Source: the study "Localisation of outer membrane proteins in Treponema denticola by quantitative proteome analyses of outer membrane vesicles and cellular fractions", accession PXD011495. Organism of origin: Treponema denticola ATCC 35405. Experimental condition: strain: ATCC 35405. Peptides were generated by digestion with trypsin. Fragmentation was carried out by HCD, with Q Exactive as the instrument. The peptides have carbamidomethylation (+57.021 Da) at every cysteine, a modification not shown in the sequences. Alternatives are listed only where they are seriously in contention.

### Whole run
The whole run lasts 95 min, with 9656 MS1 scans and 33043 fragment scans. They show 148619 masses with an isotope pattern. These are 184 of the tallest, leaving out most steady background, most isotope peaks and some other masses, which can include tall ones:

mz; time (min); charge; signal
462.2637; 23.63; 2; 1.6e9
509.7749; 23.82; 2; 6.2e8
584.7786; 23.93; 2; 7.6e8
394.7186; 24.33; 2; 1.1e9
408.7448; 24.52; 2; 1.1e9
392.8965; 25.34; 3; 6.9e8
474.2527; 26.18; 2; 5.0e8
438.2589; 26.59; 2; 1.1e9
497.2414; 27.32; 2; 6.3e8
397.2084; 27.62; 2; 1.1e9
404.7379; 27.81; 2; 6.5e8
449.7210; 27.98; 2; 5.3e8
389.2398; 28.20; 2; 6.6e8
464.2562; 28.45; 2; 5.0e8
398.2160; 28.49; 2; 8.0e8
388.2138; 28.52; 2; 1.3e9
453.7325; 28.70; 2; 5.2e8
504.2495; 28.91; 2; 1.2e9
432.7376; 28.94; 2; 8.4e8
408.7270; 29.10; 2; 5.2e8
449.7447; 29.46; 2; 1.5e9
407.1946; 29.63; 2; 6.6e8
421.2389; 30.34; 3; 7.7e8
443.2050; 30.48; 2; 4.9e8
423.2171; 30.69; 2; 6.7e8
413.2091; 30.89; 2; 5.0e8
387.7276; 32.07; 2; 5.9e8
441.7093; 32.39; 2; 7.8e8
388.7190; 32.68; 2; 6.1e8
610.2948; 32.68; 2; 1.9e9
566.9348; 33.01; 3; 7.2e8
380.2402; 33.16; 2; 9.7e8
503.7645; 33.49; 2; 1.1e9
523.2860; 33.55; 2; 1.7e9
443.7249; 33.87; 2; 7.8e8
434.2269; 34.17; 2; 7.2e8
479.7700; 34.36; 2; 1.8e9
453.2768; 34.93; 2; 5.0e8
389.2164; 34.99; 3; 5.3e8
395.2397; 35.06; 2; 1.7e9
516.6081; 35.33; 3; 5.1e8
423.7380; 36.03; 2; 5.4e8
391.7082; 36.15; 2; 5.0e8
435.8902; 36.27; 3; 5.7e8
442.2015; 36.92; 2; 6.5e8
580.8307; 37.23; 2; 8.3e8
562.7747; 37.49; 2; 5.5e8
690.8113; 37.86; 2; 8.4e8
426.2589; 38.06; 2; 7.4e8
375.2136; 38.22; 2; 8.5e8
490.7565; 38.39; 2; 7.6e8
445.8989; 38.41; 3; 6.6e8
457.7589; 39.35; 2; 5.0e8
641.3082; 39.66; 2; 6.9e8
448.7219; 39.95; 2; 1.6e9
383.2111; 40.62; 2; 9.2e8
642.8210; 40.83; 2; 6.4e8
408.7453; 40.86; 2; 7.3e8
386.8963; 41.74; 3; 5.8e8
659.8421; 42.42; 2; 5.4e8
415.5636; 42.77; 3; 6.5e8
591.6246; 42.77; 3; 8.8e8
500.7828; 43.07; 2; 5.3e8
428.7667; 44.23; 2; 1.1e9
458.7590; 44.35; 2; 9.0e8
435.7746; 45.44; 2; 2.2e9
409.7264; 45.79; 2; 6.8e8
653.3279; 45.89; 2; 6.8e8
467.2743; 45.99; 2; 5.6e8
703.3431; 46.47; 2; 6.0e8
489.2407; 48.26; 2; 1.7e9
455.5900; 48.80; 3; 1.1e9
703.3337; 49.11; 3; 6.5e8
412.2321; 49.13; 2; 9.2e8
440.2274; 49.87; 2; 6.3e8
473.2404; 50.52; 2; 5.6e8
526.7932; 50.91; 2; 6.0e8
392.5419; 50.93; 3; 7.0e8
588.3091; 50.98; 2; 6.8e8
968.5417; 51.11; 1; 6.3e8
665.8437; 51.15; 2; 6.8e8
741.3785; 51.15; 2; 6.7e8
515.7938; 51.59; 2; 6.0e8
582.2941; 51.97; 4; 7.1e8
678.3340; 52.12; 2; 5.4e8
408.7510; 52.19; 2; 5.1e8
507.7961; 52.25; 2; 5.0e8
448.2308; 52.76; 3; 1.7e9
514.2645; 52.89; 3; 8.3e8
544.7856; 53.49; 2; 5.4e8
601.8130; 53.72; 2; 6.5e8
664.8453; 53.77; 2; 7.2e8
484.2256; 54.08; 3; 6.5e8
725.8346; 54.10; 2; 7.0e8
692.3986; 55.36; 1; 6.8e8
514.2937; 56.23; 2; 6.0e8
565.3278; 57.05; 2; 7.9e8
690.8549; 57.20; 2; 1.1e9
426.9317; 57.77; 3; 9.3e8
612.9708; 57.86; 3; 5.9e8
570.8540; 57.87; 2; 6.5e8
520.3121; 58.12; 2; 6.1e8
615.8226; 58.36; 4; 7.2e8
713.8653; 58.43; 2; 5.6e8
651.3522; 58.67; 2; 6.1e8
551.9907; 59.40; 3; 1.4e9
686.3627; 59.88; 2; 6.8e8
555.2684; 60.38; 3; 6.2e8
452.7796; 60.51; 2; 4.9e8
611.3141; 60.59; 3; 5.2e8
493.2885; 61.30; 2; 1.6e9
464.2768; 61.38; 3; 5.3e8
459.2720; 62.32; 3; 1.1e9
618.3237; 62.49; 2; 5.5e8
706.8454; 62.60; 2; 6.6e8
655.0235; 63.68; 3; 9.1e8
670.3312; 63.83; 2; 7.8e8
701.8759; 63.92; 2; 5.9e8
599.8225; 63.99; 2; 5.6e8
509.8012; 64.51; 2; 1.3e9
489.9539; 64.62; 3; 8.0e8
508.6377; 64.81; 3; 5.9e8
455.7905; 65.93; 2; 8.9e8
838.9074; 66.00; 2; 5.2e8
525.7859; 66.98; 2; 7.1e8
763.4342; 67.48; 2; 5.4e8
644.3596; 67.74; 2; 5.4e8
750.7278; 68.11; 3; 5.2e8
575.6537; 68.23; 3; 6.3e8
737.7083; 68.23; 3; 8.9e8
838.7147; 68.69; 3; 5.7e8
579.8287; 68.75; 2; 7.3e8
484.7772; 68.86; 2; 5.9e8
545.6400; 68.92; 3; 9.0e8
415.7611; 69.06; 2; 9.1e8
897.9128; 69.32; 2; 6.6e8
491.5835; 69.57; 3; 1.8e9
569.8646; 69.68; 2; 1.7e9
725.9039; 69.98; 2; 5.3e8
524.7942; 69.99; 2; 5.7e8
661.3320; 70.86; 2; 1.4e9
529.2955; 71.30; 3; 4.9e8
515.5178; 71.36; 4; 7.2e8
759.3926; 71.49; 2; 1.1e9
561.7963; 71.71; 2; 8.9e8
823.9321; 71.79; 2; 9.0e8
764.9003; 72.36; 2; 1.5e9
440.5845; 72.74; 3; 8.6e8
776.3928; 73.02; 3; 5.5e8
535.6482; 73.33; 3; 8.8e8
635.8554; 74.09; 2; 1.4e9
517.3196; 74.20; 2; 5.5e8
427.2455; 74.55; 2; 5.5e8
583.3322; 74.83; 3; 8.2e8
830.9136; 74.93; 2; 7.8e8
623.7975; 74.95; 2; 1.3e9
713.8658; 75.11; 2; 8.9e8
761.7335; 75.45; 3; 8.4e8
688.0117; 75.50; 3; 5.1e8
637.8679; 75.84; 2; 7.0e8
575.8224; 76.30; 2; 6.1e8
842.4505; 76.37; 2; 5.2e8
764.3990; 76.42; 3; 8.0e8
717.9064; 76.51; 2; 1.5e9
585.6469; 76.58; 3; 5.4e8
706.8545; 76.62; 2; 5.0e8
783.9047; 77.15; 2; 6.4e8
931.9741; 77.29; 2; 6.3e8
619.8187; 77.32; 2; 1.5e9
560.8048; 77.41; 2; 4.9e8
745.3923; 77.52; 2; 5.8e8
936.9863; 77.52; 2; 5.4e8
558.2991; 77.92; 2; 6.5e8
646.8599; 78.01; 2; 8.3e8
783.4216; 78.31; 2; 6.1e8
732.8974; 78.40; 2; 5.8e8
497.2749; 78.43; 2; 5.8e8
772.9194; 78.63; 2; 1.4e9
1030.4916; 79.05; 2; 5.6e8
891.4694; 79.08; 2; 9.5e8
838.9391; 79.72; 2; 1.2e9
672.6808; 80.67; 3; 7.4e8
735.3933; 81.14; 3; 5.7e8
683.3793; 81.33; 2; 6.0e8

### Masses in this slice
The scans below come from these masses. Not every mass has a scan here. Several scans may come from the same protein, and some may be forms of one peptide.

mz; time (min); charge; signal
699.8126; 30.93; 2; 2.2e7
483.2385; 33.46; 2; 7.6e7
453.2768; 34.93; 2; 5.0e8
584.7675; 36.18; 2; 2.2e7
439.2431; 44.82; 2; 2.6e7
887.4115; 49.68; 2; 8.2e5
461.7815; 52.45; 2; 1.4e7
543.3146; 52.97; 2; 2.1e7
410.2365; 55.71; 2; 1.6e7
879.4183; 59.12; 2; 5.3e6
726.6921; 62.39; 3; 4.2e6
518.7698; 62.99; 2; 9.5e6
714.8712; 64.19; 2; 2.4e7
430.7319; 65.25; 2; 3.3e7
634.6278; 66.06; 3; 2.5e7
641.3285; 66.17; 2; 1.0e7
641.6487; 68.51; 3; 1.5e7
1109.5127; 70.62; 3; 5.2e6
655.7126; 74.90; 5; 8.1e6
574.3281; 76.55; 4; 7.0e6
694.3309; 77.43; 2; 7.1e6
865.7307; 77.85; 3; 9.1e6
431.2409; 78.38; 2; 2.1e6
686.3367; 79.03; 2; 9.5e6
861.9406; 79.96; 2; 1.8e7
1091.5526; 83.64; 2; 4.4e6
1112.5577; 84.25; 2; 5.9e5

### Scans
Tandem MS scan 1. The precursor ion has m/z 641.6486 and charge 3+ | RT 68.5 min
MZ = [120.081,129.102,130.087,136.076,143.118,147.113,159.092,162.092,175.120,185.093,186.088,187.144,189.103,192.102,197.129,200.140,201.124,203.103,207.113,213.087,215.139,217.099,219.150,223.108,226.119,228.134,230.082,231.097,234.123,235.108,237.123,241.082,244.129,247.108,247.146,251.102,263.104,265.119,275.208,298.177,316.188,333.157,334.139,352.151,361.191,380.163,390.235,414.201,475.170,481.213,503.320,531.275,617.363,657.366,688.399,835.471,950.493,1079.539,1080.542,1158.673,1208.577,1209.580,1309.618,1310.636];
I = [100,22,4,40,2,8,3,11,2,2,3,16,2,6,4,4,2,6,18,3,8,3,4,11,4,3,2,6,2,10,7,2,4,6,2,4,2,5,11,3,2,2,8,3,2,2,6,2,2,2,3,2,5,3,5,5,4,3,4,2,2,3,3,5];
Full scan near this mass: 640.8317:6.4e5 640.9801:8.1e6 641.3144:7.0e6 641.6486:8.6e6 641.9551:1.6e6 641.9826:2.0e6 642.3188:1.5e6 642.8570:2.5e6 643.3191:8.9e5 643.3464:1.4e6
Top candidate: FSYTLTEEDFANIDKK selected as M+2
Assignment confidence: 99%
Assigned peaks:
* 120.08 = imm F
* 129.10 = y1-H2O
* 130.09 = y1-NH3
* 136.08 = imm Y
* 147.11 = y1
* 186.09 = int(AN)
* 187.14 = int(TL-CO)
* 197.13 = int(TL-H2O)
* 200.14 = int(NI-CO)
* 203.10 = int(TE-CO)
* 207.11 = a2
* 213.09 = int(TE-H2O)
* 215.14 = int(TL)
* 217.10 = b2-H2O
* 223.11 = int(SY-CO)
* 228.13 = int(NI)
* 231.10 = int(TE)
* 235.11 = b2
* 237.12 = int(YT-CO)
* 244.13 = int(DK)
* 247.11 = int(YT-H2O)
* 251.10 = int(SY)
* 263.10 = int(DF)
* 265.12 = int(YT)
* 275.21 = y2
* 298.18 = int(TLT-H2O)
* 316.19 = int(TLT)
* 333.16 = int(FAN)
* 334.14 = int(DFA)
* 352.15 = int(SYT)
* 380.16 = b3-H2O
* 390.24 = y3
* 414.20 = int(ANID)
* 475.17 = int(TEED)
* 481.21 = b4-H2O
* 503.32 = y4
* 617.36 = y5
* 688.40 = y6
* 835.47 = y7
* 950.49 = y8
* 1079.54 = y9
* 1080.54 = y9 isotope
* 1208.58 = y10
* 1209.58 = y10 isotope
* 1309.62 = y11

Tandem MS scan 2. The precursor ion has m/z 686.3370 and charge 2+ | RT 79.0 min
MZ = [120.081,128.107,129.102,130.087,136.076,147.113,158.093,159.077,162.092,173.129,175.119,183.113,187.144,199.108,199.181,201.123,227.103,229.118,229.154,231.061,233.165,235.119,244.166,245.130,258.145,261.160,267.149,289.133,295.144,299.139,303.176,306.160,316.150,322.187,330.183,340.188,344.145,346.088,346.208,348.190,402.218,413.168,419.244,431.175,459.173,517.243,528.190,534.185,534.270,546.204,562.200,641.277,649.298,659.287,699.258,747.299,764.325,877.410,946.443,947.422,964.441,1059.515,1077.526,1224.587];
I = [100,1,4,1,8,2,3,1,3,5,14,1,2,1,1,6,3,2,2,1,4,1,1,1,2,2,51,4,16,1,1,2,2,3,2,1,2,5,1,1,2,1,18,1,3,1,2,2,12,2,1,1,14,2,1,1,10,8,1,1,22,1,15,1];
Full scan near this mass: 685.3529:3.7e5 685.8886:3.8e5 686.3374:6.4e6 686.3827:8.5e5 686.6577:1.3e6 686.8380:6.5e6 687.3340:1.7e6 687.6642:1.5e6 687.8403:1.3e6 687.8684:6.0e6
Top candidate: FFLSLDDDLMR
Assignment confidence: 99%
Assigned peaks:
* 120.08 = imm F
* 158.09 = y1-NH3
* 173.13 = int(LS-CO)
* 175.12 = y1
* 183.11 = int(LS-H2O)
* 201.12 = int(LS)
* 229.12 = int(LD)
* 231.06 = int(DD)
* 233.17 = int(FL-CO)
* 245.13 = int(LM)
* 261.16 = int(FL)
* 267.15 = a2
* 289.13 = y2-NH3
* 295.14 = b2
* 306.16 = y2
* 316.15 = y5-H2O++
* 330.18 = int(FLS-H2O)
* 344.15 = int(LDD)
* 346.09 = int(DDD)
* 348.19 = int(FLS)
* 402.22 = y3-NH3
* 419.24 = y3
* 431.18 = int(SLDD)
* 459.17 = int(LDDD)
* 517.24 = y4-NH3
* 534.27 = y4
* 649.30 = y5
* 747.30 = y6-NH3
* 764.33 = y6
* 877.41 = y7
* 947.42 = y8-NH3
* 964.44 = y8
* 1059.52 = y9-H2O
* 1077.53 = y9
* 1224.59 = y10

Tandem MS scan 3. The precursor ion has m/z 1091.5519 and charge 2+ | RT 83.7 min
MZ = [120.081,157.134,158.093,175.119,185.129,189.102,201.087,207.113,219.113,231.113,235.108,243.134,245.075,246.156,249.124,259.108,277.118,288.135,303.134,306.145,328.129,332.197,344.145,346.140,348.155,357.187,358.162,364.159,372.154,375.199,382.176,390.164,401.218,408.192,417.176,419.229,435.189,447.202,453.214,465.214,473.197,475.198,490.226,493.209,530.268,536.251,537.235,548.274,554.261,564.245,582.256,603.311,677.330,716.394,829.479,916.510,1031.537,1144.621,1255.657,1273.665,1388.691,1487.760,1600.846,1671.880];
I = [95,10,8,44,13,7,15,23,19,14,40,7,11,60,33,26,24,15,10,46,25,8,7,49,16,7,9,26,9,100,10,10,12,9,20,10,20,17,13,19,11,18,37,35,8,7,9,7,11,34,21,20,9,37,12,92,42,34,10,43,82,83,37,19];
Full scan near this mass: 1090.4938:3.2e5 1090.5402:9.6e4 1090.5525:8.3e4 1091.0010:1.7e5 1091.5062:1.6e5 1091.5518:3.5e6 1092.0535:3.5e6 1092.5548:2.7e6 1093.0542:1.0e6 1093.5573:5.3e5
Top candidate: EFSFAIVDEIDSILIDEAR
Assignment confidence: 99%
Assigned peaks:
* 120.08 = imm F
* 157.13 = int(AI-CO)
* 158.09 = y1-NH3
* 175.12 = y1
* 185.13 = int(AI)
* 201.09 = int(EA)
* 207.11 = int(FS-CO)
* 219.11 = int(FA)
* 235.11 = int(FS)
* 243.13 = int(EI)
* 245.08 = int(DE)
* 246.16 = y2
* 249.12 = a2
* 259.11 = b2-H2O
* 277.12 = b2
* 288.14 = int(SFA-H2O)
* 306.15 = int(SFA)
* 332.20 = int(FAI)
* 344.15 = int(VDE)
* 346.14 = b3-H2O
* 357.19 = y3-H2O
* 358.16 = int(DEI)
* 375.20 = y3
* 382.18 = int(FSF)
* 419.23 = int(SFAI)
* 453.21 = int(FSFA)
* 473.20 = y4-NH3
* 490.23 = y4
* 493.21 = b4-H2O
* 554.26 = a5
* 564.25 = b5-H2O
* 582.26 = b5
* 603.31 = y5
* 677.33 = b6-H2O
* 716.39 = y6
* 829.48 = y7
* 916.51 = y8
* 1031.54 = y9
* 1144.62 = y10
* 1255.66 = y11-H2O
* 1273.67 = y11
* 1388.69 = y12
* 1487.76 = y13
* 1600.85 = y14
* 1671.88 = y15

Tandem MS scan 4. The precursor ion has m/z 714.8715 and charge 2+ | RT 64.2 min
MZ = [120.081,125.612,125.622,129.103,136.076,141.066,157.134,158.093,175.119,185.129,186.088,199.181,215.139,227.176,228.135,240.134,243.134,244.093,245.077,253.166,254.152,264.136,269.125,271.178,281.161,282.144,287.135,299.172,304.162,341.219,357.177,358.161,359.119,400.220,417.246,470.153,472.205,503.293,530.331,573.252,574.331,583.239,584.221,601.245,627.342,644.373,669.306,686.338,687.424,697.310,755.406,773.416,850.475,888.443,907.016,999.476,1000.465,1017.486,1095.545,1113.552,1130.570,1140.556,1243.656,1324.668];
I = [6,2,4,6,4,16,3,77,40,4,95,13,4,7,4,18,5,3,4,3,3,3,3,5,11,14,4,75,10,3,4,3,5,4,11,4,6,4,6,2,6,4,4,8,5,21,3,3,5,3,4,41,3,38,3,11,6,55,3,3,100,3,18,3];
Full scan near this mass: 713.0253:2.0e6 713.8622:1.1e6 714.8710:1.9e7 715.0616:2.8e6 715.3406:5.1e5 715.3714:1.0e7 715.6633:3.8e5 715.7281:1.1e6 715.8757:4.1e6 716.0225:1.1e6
Top candidate: NAILEDENLIER
Assignment confidence: 99%
Assigned peaks:
* 157.13 = int(AI-CO)
* 158.09 = a2
* 175.12 = y1
* 185.13 = int(AI)
* 186.09 = b2
* 199.18 = int(IL-CO)
* 215.14 = int(LE-CO)
* 227.18 = int(IL)
* 228.14 = int(NL)
* 243.13 = int(LE)
* 244.09 = int(EN)
* 245.08 = int(ED)
* 271.18 = a3
* 281.16 = b3-H2O
* 282.14 = b3-NH3
* 287.14 = y2-NH3
* 299.17 = b3
* 304.16 = y2
* 341.22 = int(NLI)
* 357.18 = int(ENL)
* 358.16 = int(LED)
* 359.12 = int(DEN)
* 400.22 = y3-NH3
* 417.25 = y3
* 472.21 = int(DENL)
* 530.33 = y4
* 627.34 = y5-NH3
* 644.37 = y5
* 755.41 = y6-H2O
* 773.42 = y6
* 888.44 = y7
* 999.48 = y8-H2O
* 1000.47 = y8-NH3
* 1017.49 = y8
* 1113.55 = y9-NH3
* 1130.57 = y9
* 1243.66 = y10

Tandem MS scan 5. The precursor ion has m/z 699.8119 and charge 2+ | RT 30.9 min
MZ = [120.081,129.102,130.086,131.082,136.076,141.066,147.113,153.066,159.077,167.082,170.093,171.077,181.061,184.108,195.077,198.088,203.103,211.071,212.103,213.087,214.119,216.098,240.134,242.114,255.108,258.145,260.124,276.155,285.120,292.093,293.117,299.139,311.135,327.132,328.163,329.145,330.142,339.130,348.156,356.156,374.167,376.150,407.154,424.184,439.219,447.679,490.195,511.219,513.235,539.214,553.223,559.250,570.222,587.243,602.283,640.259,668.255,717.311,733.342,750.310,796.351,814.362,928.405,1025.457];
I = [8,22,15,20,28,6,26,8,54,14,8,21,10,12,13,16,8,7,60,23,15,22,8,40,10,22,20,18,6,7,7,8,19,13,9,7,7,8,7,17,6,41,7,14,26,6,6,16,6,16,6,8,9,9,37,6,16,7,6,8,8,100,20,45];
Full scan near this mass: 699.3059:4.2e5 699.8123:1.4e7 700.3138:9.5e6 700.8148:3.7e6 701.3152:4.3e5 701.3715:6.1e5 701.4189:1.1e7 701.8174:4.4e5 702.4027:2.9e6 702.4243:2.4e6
Top candidate: TGTNPNPDYYEK
Assignment confidence: 99%
Assigned peaks:
* 129.10 = y1-H2O
* 130.09 = y1-NH3
* 131.08 = a2
* 136.08 = imm Y
* 141.07 = b2-H2O
* 147.11 = y1
* 159.08 = b2
* 184.11 = int(NP-CO)
* 198.09 = int(TN-H2O)
* 212.10 = int(NP)
* 213.09 = int(PD)
* 216.10 = int(TN)
* 242.11 = b3-H2O
* 258.15 = y2-H2O
* 260.12 = b3
* 276.16 = y2
* 299.14 = int(YY-CO)
* 327.13 = int(YY)
* 356.16 = b4-H2O
* 374.17 = b4
* 376.15 = int(PDY)
* 424.18 = int(PNPD)
* 439.22 = y3
* 490.20 = int(NPDY)
* 513.24 = y8++
* 539.21 = int(PDYY)
* 587.24 = int(PNPDY)
* 602.28 = y4
* 668.26 = int(PDYYE)
* 717.31 = y5
* 750.31 = int(PNPDYY)
* 796.35 = y6-H2O
* 814.36 = y6
* 928.41 = y7
* 1025.46 = y8

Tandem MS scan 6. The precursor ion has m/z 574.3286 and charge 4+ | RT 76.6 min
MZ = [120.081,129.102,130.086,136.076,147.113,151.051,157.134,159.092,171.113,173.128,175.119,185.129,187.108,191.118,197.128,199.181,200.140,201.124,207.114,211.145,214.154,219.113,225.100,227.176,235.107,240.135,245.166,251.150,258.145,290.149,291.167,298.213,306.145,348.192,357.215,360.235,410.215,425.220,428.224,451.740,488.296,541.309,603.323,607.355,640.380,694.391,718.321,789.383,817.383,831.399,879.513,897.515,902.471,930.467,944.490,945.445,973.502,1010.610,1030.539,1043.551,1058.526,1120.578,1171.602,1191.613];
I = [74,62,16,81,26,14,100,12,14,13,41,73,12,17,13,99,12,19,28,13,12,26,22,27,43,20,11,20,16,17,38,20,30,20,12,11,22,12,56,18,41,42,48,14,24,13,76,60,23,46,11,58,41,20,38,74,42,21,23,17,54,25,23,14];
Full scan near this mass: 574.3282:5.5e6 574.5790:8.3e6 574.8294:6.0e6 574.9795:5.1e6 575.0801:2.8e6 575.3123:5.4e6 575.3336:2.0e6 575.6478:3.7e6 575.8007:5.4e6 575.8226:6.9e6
Top candidate: ILGERPYDVQILGSLVLHSGK
Assignment confidence: 99%
Assigned peaks:
* 129.10 = y1-H2O
* 130.09 = y1-NH3
* 136.08 = imm Y
* 147.11 = y1
* 187.11 = y2-NH3
* 199.18 = a2
* 227.18 = b2
* 240.14 = int(LGS-H2O)
* 258.15 = int(LGS)
* 291.17 = y3
* 357.22 = int(GSLV)
* 410.22 = y4-H2O
* 428.22 = y4
* 541.31 = y5
* 640.38 = y6
* 879.51 = y9-H2O
* 897.52 = y9
* 944.49 = b8
* 1010.61 = y10
* 1043.55 = b9
* 1171.60 = b10

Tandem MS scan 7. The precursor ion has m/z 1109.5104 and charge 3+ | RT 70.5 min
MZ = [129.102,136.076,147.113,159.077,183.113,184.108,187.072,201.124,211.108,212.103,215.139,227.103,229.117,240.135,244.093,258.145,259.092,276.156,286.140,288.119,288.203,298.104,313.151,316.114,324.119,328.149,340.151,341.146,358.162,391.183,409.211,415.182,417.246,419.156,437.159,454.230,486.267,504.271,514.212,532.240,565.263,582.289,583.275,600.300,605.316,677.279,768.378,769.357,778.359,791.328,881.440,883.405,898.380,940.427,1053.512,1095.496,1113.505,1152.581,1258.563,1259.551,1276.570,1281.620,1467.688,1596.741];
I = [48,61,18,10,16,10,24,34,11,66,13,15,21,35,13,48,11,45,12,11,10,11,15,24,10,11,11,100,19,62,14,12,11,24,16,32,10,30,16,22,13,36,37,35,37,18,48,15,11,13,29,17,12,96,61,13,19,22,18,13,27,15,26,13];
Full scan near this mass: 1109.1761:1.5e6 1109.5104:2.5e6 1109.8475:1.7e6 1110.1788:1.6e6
Top candidate: EVEKNPETGEYPNELEGEEVIGDYTIDEK selected as M+1
Assignment confidence: 95%
Assigned peaks:
* 129.10 = y1-H2O
* 136.08 = imm Y
* 147.11 = y1
* 159.08 = int(TG)
* 184.11 = int(NP-CO)
* 187.07 = int(GE)
* 201.12 = a2
* 211.11 = b2-H2O
* 212.10 = int(NP)
* 215.14 = int(TI)
* 227.10 = int(PE)
* 229.12 = b2
* 244.09 = int(NE)
* 258.15 = y2-H2O
* 259.09 = int(EE)
* 276.16 = y2
* 286.14 = int(IGD)
* 288.12 = int(ETG)
* 298.10 = int(EGE-H2O)
* 316.11 = int(EGE)
* 328.15 = int(PET)
* 340.15 = b3-H2O
* 341.15 = int(NPE)
* 358.16 = b3
* 391.18 = y3
* 415.18 = int(GEEV)
* 454.23 = int(PNEL)
* 504.27 = y4
* 514.21 = int(PETGE)
* 582.29 = b5-H2O
* 583.28 = b5-NH3
* 600.30 = b5
* 605.32 = y5
* 677.28 = int(PETGEY)
* 768.38 = y6
* 883.41 = y7
* 940.43 = y8
* 1053.51 = y9
* 1095.50 = b10-H2O
* 1113.51 = b10
* 1152.58 = y10
* 1258.56 = b11-H2O
* 1259.55 = b11-NH3
* 1276.57 = b11
* 1281.62 = y11
* 1467.69 = y13
* 1596.74 = y14

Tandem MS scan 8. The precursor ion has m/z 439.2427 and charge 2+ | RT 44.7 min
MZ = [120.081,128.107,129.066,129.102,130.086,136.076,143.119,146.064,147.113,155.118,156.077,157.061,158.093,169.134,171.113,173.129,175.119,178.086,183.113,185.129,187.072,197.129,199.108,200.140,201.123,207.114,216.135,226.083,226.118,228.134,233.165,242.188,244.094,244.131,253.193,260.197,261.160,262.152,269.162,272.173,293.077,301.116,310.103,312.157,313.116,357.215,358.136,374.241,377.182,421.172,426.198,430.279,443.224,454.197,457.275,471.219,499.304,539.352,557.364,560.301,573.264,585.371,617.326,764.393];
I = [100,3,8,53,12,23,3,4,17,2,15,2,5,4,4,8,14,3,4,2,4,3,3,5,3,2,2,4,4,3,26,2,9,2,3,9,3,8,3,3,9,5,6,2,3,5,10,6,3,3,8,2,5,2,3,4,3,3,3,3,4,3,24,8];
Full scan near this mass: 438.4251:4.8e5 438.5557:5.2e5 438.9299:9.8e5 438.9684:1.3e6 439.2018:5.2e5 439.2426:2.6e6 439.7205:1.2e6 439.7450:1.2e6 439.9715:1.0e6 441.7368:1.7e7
Top candidate: LFGGENLK
Assignment confidence: 90%
Assigned peaks:
* 120.08 = imm F
* 129.10 = y1-H2O
* 130.09 = y1-NH3
* 147.11 = y1
* 187.07 = int(GE)
* 200.14 = int(NL-CO)
* 226.08 = int(EN-H2O)
* 228.13 = int(NL)
* 233.17 = a2
* 242.19 = y2-H2O
* 244.09 = int(EN)
* 260.20 = y2
* 261.16 = b2
* 301.12 = int(GEN)
* 357.22 = y3-NH3
* 358.14 = int(GGEN)
* 374.24 = y3
* 560.30 = y5
* 617.33 = y6
* 764.39 = y7

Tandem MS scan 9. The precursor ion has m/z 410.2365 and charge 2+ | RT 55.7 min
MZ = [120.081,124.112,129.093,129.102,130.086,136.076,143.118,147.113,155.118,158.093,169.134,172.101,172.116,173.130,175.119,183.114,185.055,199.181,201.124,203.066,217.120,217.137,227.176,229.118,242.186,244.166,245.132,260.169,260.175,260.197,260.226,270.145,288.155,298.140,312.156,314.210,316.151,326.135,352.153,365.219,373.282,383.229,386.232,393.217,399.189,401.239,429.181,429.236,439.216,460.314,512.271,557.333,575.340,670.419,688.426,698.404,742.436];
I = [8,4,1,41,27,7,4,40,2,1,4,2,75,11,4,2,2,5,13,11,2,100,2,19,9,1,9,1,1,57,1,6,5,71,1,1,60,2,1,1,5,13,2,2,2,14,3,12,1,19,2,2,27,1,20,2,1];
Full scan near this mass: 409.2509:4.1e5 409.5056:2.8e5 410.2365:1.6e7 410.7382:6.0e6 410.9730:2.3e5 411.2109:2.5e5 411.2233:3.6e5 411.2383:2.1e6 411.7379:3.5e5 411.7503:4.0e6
Top candidate: MLDSIIK
Assignment confidence: 99%
Assigned peaks:
* 129.10 = y1-H2O
* 130.09 = y1-NH3
* 147.11 = y1
* 173.13 = int(SI-CO)
* 183.11 = int(SI-H2O)
* 185.06 = int(DS-H2O)
* 199.18 = int(II-CO)
* 201.12 = int(SI)
* 203.07 = int(DS)
* 217.14 = a2
* 227.18 = int(II)
* 229.12 = int(LD)
* 242.19 = y2-H2O
* 245.13 = b2
* 260.20 = y2
* 298.14 = int(LDS-H2O)
* 314.21 = int(SII)
* 316.15 = int(LDS)
* 373.28 = y3
* 429.18 = b4-H2O
* 429.24 = int(LDSI)
* 460.31 = y4
* 557.33 = y5-H2O
* 575.34 = y5
* 670.42 = y6-H2O
* 688.43 = y6

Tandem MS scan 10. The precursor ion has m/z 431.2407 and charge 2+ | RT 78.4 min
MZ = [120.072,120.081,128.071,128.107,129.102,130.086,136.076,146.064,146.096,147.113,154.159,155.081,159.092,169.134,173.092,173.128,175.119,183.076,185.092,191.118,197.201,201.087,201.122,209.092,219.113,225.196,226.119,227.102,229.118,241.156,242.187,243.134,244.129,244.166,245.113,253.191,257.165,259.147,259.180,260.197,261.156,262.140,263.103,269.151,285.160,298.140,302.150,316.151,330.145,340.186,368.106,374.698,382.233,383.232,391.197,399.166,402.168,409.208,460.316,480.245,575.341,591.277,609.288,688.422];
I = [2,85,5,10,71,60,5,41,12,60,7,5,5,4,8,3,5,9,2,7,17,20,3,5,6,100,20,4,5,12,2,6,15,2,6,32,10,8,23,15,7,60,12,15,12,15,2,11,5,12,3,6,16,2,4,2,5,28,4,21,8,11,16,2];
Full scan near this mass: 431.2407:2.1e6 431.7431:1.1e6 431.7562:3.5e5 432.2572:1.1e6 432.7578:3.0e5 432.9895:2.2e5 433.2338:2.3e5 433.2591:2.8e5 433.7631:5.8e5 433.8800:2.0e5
Compared with scan 9, this peptide measures about 42.01 Da heavier. Recurring here: scan 9's y1, y2, y4, y5 and y6.
Top candidate: (ac)-MLDSIIK
Assignment confidence: 99%
Assigned peaks:
* 129.10 = y1-H2O
* 130.09 = y1-NH3
* 146.06 = a1
* 147.11 = y1
* 242.19 = y2-H2O
* 259.15 = a2
* 260.20 = y2
* 298.14 = int(LDS-H2O)
* 316.15 = int(LDS)
* 402.17 = b3
* 460.32 = y4
* 575.34 = y5
* 688.42 = y6

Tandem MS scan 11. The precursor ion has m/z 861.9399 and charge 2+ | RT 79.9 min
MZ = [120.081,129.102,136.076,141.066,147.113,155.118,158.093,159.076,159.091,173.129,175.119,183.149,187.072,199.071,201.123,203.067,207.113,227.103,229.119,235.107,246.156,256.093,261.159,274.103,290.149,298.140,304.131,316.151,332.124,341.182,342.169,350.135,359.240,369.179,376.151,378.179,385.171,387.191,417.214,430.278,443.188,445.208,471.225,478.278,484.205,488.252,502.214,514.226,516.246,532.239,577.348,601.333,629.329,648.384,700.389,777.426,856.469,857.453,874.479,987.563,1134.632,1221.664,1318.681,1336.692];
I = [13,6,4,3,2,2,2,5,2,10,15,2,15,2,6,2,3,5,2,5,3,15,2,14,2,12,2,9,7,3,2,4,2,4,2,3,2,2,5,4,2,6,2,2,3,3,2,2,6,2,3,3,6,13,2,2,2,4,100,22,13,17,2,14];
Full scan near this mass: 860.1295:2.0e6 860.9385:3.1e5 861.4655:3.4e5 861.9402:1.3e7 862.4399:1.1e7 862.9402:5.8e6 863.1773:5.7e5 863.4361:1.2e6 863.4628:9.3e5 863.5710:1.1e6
Top candidate: GESLDSFIPEAFALAR
Assignment confidence: 99%
Assigned peaks:
* 120.08 = imm F
* 158.09 = y1-NH3
* 159.08 = a2
* 173.13 = int(SL-CO)
* 175.12 = y1
* 187.07 = b2
* 201.12 = int(SL)
* 203.07 = int(DS)
* 207.11 = int(SF-CO)
* 227.10 = int(PE)
* 229.12 = int(LD)
* 235.11 = int(SF)
* 246.16 = y2
* 256.09 = b3-H2O
* 261.16 = int(FI)
* 274.10 = b3
* 290.15 = int(AFA)
* 298.14 = int(PEA)
* 316.15 = int(SLD)
* 332.12 = int(DSF-H2O)
* 350.14 = int(DSF)
* 359.24 = y3
* 369.18 = b4-H2O
* 387.19 = b4
* 430.28 = y4
* 445.21 = int(PEAF)
* 484.21 = b5-H2O
* 502.21 = b5
* 516.25 = int(PEAFA)
* 577.35 = y5
* 629.33 = int(PEAFAL)
* 648.38 = y6
* 777.43 = y7
* 856.47 = y8-H2O
* 857.45 = y8-NH3
* 874.48 = y8
* 987.56 = y9
* 1134.63 = y10
* 1221.66 = y11
* 1318.68 = y12-H2O
* 1336.69 = y12

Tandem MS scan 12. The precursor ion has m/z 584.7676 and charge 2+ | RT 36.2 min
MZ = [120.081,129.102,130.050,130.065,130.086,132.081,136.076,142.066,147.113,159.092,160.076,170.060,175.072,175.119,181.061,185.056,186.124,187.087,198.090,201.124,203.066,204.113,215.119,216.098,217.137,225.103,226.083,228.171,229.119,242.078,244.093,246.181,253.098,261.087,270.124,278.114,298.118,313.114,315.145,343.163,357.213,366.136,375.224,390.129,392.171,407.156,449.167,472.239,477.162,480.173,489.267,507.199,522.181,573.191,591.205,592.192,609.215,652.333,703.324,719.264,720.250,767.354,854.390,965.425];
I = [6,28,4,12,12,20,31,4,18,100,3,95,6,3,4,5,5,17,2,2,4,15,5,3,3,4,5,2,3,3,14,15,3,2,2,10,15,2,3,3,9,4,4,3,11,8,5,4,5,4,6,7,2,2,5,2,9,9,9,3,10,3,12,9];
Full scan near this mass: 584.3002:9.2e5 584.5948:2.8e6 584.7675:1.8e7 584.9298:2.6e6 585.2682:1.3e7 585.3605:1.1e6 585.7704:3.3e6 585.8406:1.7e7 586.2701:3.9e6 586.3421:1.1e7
Top candidate: WQSDYNEVK
Assignment confidence: 99%
Assigned peaks:
* 129.10 = y1-H2O
* 130.09 = y1-NH3
* 136.08 = imm Y
* 147.11 = y1
* 159.09 = imm W
* 228.17 = y2-H2O
* 246.18 = y2
* 298.12 = b2-NH3
* 315.15 = b2
* 343.16 = int(NEV)
* 357.21 = y3-H2O
* 375.22 = y3
* 407.16 = int(YNE)
* 472.24 = y4-NH3
* 480.17 = int(SDYN)
* 489.27 = y4
* 522.18 = int(DYNE)
* 652.33 = y5
* 767.35 = y6
* 854.39 = y7
* 965.43 = y8-NH3

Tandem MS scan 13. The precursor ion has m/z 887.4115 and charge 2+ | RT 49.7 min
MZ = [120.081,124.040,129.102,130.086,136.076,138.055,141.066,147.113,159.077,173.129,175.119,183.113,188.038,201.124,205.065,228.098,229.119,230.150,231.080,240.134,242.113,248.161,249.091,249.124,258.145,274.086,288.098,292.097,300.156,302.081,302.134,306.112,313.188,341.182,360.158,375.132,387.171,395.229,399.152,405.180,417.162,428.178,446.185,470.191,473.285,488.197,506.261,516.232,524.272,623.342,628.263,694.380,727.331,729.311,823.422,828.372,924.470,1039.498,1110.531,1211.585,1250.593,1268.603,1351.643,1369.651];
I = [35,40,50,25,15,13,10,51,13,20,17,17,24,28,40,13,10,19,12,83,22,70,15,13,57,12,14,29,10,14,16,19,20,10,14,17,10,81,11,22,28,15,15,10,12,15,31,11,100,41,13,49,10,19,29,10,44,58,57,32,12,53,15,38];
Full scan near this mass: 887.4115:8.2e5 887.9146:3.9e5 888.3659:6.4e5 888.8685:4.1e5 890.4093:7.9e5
Top candidate: LSGM(ox)TGTADTEAVEFTK
Assignment confidence: 99%
Assigned peaks:
* 120.08 = imm F
* 129.10 = y1-H2O
* 130.09 = y1-NH3
* 141.07 = int(TG-H2O)
* 147.11 = y1
* 159.08 = int(TG)
* 173.13 = a2
* 183.11 = b2-H2O
* 201.12 = b2
* 205.07 = int(GM(ox))
* 229.12 = int(VE)
* 230.15 = a3
* 231.08 = int(M(ox)T-H2O)
* 240.13 = b3-H2O
* 248.16 = y2
* 249.09 = int(M(ox)T)
* 249.12 = int(FT)
* 258.15 = b3
* 274.09 = int(SGM(ox)-H2O)
* 292.10 = int(SGM(ox))
* 300.16 = int(EAV)
* 302.13 = int(TEA)
* 306.11 = int(GM(ox)T)
* 341.18 = b4-CH4SO
* 387.17 = b4-H2O
* 395.23 = y3
* 405.18 = b4
* 417.16 = int(ADTE)
* 506.26 = y4-H2O
* 524.27 = y4
* 623.34 = y5
* 694.38 = y6
* 823.42 = y7
* 924.47 = y8
* 1039.50 = y9
* 1110.53 = y10
* 1211.59 = y11
* 1250.59 = y12-H2O
* 1268.60 = y12
* 1351.64 = y13-H2O
* 1369.65 = y13

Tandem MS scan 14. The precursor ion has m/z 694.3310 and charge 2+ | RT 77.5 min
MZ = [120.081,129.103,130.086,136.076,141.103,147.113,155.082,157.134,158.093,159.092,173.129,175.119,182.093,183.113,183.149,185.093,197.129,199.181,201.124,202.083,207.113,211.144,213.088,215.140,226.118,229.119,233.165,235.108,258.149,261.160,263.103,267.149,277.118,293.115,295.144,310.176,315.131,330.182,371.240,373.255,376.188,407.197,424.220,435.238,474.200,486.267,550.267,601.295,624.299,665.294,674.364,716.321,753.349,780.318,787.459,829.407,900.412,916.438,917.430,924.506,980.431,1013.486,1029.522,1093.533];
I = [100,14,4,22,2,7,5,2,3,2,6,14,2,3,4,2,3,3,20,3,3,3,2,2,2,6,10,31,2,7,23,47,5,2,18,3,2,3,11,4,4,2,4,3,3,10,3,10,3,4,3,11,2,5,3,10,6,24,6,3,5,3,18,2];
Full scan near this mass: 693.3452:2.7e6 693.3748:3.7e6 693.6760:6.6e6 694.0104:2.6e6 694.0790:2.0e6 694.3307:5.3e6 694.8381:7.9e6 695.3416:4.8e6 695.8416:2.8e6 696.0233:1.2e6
Compared with scan 2, the neutral mass is about 15.99 Da heavier. The peaks in common include scan 2's b2 and y1. Shifted by that mass: that scan's y3 to 435.24, y4 to 550.27, y5 to 665.29, y6 to 780.32, y8 to 980.43.
Top candidate: FFLSLDDDLM(ox)R
Assignment confidence: 99%
Assigned peaks:
* 120.08 = imm F
* 158.09 = y1-NH3
* 175.12 = y1
* 267.15 = a2
* 295.14 = b2
* 371.24 = y3-CH4SO
* 435.24 = y3
* 486.27 = y4-CH4SO
* 550.27 = y4
* 601.30 = y5-CH4SO
* 665.29 = y5
* 716.32 = y6-CH4SO
* 780.32 = y6
* 829.41 = y7-CH4SO
* 916.44 = y8-CH4SO
* 980.43 = y8
* 1029.52 = y9-CH4SO
* 1093.53 = y9

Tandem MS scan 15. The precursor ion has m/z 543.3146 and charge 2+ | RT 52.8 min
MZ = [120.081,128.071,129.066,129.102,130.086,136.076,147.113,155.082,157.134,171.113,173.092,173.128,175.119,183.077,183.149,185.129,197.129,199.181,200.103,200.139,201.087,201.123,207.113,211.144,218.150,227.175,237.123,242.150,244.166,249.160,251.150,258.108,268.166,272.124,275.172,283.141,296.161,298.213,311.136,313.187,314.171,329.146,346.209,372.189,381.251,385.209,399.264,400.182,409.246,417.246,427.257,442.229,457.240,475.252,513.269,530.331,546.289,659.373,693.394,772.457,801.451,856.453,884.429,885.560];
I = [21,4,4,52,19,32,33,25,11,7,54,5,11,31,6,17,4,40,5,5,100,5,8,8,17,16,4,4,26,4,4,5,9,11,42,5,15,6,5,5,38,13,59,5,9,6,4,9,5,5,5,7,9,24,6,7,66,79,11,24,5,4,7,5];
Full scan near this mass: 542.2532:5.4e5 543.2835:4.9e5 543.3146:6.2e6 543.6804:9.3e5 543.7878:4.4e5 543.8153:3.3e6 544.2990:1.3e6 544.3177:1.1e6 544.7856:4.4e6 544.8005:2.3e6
Top candidate: EALIIAEAGAK
Assignment confidence: 99%
Assigned peaks:
* 129.07 = int(AG)
* 129.10 = y1-H2O
* 130.09 = y1-NH3
* 147.11 = y1
* 157.13 = int(AL-CO)
* 173.09 = a2
* 183.08 = b2-H2O
* 185.13 = int(AL)
* 199.18 = int(LI-CO)
* 200.10 = int(AGA)
* 200.14 = y2-H2O
* 201.09 = b2
* 201.12 = y2-NH3
* 218.15 = y2
* 227.18 = int(LI)
* 258.11 = int(EAG)
* 272.12 = int(AEA)
* 275.17 = y3
* 296.16 = b3-H2O
* 298.21 = int(ALI)
* 314.17 = b3
* 329.15 = int(AEAG)
* 346.21 = y4
* 385.21 = int(IAEA)
* 409.25 = b4-H2O
* 427.26 = b4
* 457.24 = y5-H2O
* 475.25 = y5
* 546.29 = y6
* 659.37 = y7
* 772.46 = y8

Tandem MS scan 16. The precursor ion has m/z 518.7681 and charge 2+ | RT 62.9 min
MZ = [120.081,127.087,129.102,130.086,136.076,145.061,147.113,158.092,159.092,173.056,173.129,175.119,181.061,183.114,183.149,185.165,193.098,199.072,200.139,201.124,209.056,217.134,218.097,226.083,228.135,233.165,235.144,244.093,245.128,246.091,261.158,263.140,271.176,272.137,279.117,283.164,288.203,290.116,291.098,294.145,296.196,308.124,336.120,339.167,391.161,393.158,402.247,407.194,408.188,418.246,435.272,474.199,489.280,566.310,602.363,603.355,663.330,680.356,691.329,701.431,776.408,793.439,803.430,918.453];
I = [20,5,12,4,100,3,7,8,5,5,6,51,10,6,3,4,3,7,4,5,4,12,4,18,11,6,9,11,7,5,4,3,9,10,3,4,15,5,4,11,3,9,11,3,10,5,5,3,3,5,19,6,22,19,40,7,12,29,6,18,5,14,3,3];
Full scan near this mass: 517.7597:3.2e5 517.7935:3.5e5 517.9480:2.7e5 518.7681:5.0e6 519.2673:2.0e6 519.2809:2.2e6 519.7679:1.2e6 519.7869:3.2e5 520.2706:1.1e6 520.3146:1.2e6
Top candidate: ENLNMFIR
Assignment confidence: 99%
Assigned peaks:
* 120.08 = imm F
* 158.09 = y1-NH3
* 175.12 = y1
* 226.08 = b2-H2O
* 244.09 = b2
* 271.18 = y2-NH3
* 288.20 = y2
* 339.17 = b3-H2O
* 393.16 = int(NMF)
* 418.25 = y3-NH3
* 435.27 = y3
* 566.31 = y4
* 663.33 = y5-NH3
* 680.36 = y5
* 776.41 = y6-NH3
* 793.44 = y6

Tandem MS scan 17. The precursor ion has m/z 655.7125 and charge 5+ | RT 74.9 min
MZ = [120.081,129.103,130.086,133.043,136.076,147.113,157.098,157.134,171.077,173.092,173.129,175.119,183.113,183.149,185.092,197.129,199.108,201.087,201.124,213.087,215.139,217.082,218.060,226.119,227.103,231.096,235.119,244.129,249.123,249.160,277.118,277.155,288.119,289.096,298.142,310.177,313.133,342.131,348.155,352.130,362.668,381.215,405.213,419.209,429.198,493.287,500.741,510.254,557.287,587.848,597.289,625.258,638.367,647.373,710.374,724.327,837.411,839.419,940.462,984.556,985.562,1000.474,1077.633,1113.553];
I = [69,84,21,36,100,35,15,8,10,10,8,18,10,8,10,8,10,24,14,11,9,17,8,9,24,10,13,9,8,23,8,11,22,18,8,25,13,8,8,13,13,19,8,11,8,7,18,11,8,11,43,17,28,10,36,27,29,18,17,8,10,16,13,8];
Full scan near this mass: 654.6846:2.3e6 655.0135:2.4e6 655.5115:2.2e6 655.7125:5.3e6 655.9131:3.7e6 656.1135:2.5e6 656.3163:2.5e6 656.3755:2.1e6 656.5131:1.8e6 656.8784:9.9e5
Top candidate: KDEHDVIYLNENDKFEALCTEISEAYK selected as M+1
Assignment confidence: 95%
Assigned peaks:
* 120.08 = imm F
* 129.10 = y1-H2O
* 130.09 = y1-NH3
* 133.04 = imm C(cam)
* 136.08 = imm Y
* 147.11 = y1
* 173.09 = int(EA-CO)
* 173.13 = int(IS-CO)
* 183.11 = int(IS-H2O)
* 201.09 = int(EA)
* 201.12 = int(IS)
* 213.09 = int(TE-H2O)
* 217.08 = int(SE)
* 226.12 = b2-H2O
* 227.10 = b2-NH3
* 231.10 = int(TE)
* 244.13 = b2
* 249.12 = int(FE-CO)
* 249.16 = int(IY-CO)
* 277.12 = int(FE)
* 277.16 = int(IY)
* 288.12 = int(SEA)
* 310.18 = y2
* 313.13 = b5++
* 348.16 = int(FEA)
* 362.67 = b6++
* 381.22 = y3
* 405.21 = int(KFE)
* 419.21 = b7++
* 500.74 = b8++
* 510.25 = y4
* 557.29 = b9++
* 597.29 = y5
* 625.26 = b5
* 710.37 = y6
* 724.33 = b6
* 837.41 = b7
* 839.42 = y7
* 940.46 = y8
* 1000.47 = b8
* 1113.55 = b9

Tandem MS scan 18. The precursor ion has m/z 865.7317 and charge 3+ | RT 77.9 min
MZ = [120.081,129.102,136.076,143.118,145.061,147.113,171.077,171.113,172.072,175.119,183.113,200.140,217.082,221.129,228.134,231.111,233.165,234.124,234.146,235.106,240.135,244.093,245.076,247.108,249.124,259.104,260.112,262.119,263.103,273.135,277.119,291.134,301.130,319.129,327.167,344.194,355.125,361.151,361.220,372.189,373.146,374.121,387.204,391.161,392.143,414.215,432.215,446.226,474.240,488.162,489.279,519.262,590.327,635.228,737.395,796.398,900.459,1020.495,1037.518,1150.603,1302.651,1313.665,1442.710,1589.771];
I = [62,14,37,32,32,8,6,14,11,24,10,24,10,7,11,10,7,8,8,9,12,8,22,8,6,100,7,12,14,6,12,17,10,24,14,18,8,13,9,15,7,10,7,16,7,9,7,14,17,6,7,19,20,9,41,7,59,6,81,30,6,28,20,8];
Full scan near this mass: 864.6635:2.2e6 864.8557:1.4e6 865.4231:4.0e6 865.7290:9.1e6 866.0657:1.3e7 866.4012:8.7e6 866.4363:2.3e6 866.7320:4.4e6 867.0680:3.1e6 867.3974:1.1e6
Top candidate: SGNLFDEENFEYIHYFTQSVR
Assignment confidence: 99%
Assigned peaks:
* 120.08 = imm F
* 136.08 = imm Y
* 145.06 = b2
* 172.07 = int(GN)
* 175.12 = y1
* 200.14 = int(NL-CO)
* 217.08 = int(DE-CO)
* 221.13 = int(FT-CO)
* 228.13 = int(NL)
* 231.11 = a3
* 234.12 = int(NF-CO)
* 244.09 = int(EN)
* 245.08 = int(DE)
* 249.12 = int(FT)
* 259.10 = b3
* 262.12 = int(NF)
* 263.10 = int(FD)
* 273.14 = int(HY-CO)
* 277.12 = int(FE)
* 301.13 = int(HY)
* 344.19 = y3-NH3
* 361.22 = y3
* 372.19 = b4
* 374.12 = int(DEE)
* 391.16 = int(ENF)
* 392.14 = int(FDE)
* 414.22 = int(YIH)
* 488.16 = int(DEEN)
* 489.28 = y4
* 519.26 = b5
* 590.33 = y5
* 737.40 = y6
* 900.46 = y7
* 1020.50 = y8-NH3
* 1037.52 = y8
* 1150.60 = y9
* 1313.67 = y10
* 1442.71 = y11
* 1589.77 = y12

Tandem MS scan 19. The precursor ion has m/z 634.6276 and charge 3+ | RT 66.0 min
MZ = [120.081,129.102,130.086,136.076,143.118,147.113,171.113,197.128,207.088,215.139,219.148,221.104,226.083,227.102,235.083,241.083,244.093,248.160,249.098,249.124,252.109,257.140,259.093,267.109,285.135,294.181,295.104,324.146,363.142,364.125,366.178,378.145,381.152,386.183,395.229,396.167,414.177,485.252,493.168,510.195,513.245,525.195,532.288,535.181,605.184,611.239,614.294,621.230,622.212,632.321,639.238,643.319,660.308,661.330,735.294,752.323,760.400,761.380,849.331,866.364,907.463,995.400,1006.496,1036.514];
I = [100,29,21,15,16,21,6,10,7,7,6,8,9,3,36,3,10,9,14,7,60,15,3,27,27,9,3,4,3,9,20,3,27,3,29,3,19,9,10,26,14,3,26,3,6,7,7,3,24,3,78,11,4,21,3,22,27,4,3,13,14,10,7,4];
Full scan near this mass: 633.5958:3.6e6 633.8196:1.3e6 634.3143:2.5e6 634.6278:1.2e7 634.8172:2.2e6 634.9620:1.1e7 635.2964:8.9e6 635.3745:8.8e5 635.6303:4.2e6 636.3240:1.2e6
Top candidate: NHEEEINEFVEHFTK
Assignment confidence: 99%
Assigned peaks:
* 120.08 = imm F
* 129.10 = y1-H2O
* 130.09 = y1-NH3
* 147.11 = y1
* 226.08 = int(NE-H2O)
* 235.08 = b2-NH3
* 241.08 = int(EE-H2O)
* 244.09 = int(NE)
* 248.16 = y2
* 249.10 = int(HE-H2O)
* 249.12 = int(FT)
* 252.11 = b2
* 257.14 = int(HF-CO)
* 259.09 = int(EE)
* 267.11 = int(HE)
* 285.14 = int(HF)
* 363.14 = b3-H2O
* 364.13 = b3-NH3
* 366.18 = int(VEH)
* 381.15 = b3
* 386.18 = int(HFT)
* 395.23 = y3
* 396.17 = int(EHF-H2O)
* 414.18 = int(EHF)
* 493.17 = b4-NH3
* 510.20 = b4
* 513.25 = int(FVEH)
* 525.20 = int(HEEE)
* 532.29 = y4
* 611.24 = a5
* 621.23 = b5-H2O
* 622.21 = b5-NH3
* 632.32 = y10++
* 639.24 = b5
* 643.32 = y5-H2O
* 661.33 = y5
* 735.29 = b6-NH3
* 752.32 = b6
* 760.40 = y6
* 849.33 = b7-NH3
* 866.36 = b7
* 907.46 = y7
* 995.40 = b8
* 1036.51 = y8

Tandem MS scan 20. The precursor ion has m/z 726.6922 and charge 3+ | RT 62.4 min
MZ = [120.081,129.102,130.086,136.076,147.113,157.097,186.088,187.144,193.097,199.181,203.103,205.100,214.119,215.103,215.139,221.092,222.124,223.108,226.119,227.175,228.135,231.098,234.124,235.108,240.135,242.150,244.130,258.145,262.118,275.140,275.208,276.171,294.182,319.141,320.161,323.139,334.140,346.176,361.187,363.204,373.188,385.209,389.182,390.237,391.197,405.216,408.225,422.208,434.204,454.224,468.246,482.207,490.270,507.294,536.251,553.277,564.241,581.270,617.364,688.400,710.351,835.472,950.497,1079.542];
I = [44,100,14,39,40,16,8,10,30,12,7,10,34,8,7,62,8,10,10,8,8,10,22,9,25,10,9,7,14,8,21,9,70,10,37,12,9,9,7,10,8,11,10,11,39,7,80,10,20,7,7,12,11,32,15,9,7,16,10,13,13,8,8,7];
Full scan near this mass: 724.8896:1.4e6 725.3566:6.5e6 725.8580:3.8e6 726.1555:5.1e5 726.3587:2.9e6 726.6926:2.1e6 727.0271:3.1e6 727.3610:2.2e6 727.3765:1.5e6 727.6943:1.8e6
Top candidate: EKFSYTLTEEDFANIDKK
Assignment confidence: 99%
Assigned peaks:
* 120.08 = imm F
* 129.10 = y1-H2O
* 130.09 = y1-NH3
* 136.08 = imm Y
* 147.11 = y1
* 240.14 = b2-H2O
* 258.15 = b2
* 275.21 = y2
* 334.14 = int(DFA)
* 363.20 = int(KFS)
* 390.24 = y3
* 405.22 = b3
* 617.36 = y5
* 688.40 = y6
* 835.47 = y7
* 950.50 = y8
* 1079.54 = y9

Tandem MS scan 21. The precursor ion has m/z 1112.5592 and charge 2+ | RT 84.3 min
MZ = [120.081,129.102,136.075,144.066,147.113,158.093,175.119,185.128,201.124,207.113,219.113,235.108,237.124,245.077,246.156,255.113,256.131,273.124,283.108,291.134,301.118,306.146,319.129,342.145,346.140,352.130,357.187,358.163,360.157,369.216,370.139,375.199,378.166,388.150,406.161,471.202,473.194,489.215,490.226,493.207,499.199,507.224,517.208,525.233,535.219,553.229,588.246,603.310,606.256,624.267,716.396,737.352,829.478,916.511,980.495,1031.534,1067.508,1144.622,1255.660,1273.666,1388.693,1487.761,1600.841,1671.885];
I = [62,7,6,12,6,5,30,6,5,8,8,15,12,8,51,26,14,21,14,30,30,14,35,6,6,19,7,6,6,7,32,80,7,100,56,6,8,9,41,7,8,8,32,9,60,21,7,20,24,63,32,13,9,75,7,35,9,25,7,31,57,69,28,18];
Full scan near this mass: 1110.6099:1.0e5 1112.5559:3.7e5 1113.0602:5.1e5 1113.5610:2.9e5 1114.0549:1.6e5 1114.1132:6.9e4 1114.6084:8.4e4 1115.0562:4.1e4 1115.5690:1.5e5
Relative to scan 3, this peptide measures about 42.01 Da heavier. The peaks in common include scan 3's y8, y9, y10, y11, y12, y13, y14 and y15. Moved by the same mass: scan 3's b2 to 319.13, b5 to 624.27.
Top candidate: (ac)-EFSFAIVDEIDSILIDEAR
Assignment confidence: 90%
Assigned peaks:
* 120.08 = imm F
* 144.07 = a1
* 158.09 = y1-NH3
* 175.12 = y1
* 185.13 = int(AI)
* 201.12 = int(SI)
* 207.11 = int(FS-CO)
* 219.11 = int(FA)
* 235.11 = int(FS)
* 245.08 = int(DE)
* 246.16 = y2
* 291.13 = a2
* 301.12 = b2-H2O
* 306.15 = int(SFA)
* 319.13 = b2
* 357.19 = y3-H2O
* 358.16 = int(DEI)
* 375.20 = y3
* 378.17 = a3
* 388.15 = b3-H2O
* 406.16 = b3
* 490.23 = y4
* 525.23 = a4
* 535.22 = b4-H2O
* 553.23 = b4
* 603.31 = y5
* 606.26 = b5-H2O
* 624.27 = b5
* 716.40 = y6
* 737.35 = b6
* 829.48 = y7
* 916.51 = y8
* 1031.53 = y9
* 1144.62 = y10
* 1255.66 = y11-H2O
* 1273.67 = y11
* 1388.69 = y12
* 1487.76 = y13
* 1600.84 = y14
* 1671.89 = y15

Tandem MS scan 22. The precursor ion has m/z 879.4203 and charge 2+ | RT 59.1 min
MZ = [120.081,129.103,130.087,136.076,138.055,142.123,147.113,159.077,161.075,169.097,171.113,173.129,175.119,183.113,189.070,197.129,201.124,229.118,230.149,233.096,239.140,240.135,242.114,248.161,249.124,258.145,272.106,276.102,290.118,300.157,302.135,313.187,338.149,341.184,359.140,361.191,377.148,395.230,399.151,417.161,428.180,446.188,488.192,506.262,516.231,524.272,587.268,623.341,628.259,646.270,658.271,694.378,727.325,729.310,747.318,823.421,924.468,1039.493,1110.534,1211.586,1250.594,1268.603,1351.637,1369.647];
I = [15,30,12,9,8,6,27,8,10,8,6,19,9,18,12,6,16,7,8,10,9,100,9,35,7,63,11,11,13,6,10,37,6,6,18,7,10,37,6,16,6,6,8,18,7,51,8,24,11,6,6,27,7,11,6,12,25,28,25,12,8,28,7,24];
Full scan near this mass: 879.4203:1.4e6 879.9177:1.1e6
Compared with scan 13, this peptide measures about 15.98 Da lighter. The peaks in common include scan 13's y6, y7, y8, y9, y10, y11, y12 and y13.
Top candidate: LSGMTGTADTEAVEFTK
Assignment confidence: 99%
Assigned peaks:
* 120.08 = imm F
* 129.10 = y1-H2O
* 130.09 = y1-NH3
* 147.11 = y1
* 159.08 = int(TG)
* 161.08 = int(GM-CO)
* 171.11 = int(AV)
* 173.13 = a2
* 183.11 = b2-H2O
* 189.07 = int(GM)
* 201.12 = b2
* 229.12 = int(VE)
* 230.15 = a3
* 233.10 = int(MT)
* 240.14 = b3-H2O
* 248.16 = y2
* 249.12 = int(FT)
* 258.15 = b3
* 272.11 = int(GMT-H2O)
* 276.10 = int(SGM)
* 290.12 = int(GMT)
* 300.16 = int(EAV)
* 302.14 = int(TEA)
* 377.15 = int(SGMT)
* 395.23 = y3
* 417.16 = int(ADTE)
* 506.26 = y4-H2O
* 524.27 = y4
* 623.34 = y5
* 694.38 = y6
* 823.42 = y7
* 924.47 = y8
* 1039.49 = y9
* 1110.53 = y10
* 1211.59 = y11
* 1250.59 = y12-H2O
* 1268.60 = y12
* 1351.64 = y13-H2O
* 1369.65 = y13

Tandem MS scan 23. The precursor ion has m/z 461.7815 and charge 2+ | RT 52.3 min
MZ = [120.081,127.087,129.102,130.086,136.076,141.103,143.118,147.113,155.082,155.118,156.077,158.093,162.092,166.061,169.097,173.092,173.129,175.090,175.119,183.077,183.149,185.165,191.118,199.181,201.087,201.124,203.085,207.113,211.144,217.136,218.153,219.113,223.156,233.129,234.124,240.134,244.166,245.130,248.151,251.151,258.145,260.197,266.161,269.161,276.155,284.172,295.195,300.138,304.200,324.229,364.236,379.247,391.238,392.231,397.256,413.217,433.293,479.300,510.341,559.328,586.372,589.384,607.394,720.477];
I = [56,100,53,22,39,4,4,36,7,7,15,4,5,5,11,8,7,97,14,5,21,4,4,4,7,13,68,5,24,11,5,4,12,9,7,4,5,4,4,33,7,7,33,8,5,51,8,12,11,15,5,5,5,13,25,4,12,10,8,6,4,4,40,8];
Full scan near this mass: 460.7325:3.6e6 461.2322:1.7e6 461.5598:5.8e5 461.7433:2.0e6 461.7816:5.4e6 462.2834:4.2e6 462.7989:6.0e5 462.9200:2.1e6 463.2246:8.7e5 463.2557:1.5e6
Top candidate: AMLPILHK
Assignment confidence: 99%
Assigned peaks:
* 129.10 = y1-H2O
* 130.09 = y1-NH3
* 147.11 = y1
* 175.09 = a2
* 203.09 = b2
* 266.16 = y2-H2O
* 284.17 = y2
* 304.20 = y5++
* 324.23 = int(LPI)
* 364.24 = int(ILH)
* 379.25 = y3-H2O
* 397.26 = y3
* 510.34 = y4
* 607.39 = y5
* 720.48 = y6

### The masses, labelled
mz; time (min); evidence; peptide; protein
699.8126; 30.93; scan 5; TGTNPNPDYYEK; secA
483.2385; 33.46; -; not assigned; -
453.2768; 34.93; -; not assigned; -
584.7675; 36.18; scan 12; WQSDYNEVK; secA
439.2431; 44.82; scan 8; LFGGENLK; secA
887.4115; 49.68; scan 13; LSGM(ox)TGTADTEAVEFTK; secA
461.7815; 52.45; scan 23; AMLPILHK; secA
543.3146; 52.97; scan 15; EALIIAEAGAK; secA
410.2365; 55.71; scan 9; MLDSIIK; secA
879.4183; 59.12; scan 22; LSGMTGTADTEAVEFTK; secA
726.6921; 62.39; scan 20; EKFSYTLTEEDFANIDKK; secA
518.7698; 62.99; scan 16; ENLNMFIR; secA
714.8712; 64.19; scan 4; NAILEDENLIER; secA
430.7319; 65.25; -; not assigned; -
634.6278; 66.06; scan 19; NHEEEINEFVEHFTK; secA
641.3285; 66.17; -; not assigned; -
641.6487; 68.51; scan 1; FSYTLTEEDFANIDKK selected as M+2; secA
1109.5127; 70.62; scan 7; EVEKNPETGEYPNELEGEEVIGDYTIDEK selected as M+1; secA
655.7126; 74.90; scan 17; KDEHDVIYLNENDKFEALCTEISEAYK selected as M+1; secA
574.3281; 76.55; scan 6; ILGERPYDVQILGSLVLHSGK; secA
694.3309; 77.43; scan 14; FFLSLDDDLM(ox)R; secA
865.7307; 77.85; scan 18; SGNLFDEENFEYIHYFTQSVR; secA
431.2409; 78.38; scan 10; (ac)-MLDSIIK; secA
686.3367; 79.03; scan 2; FFLSLDDDLMR; secA
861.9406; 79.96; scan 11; GESLDSFIPEAFALAR; secA
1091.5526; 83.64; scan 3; EFSFAIVDEIDSILIDEAR; secA
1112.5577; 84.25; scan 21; (ac)-EFSFAIVDEIDSILIDEAR; secA

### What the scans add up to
- Scans 1, 2, 3, 4, 5, 6, 7, 8, 9, 10, 11, 12, 13, 14, 15, 16, 17, 18, 19, 20, 21, 22 and 23: 19 peptides of Protein translocase subunit SecA (secA, Q73LG6). These scans cover residues 1-7, 20-27, 57-72, 78-98, 202-220, 248-276, 302-322, 394-410, 428-454, 494-504, 534-545, 554-562, 599-617, 677-688, 725-757 and 769-776 of its 922 residues.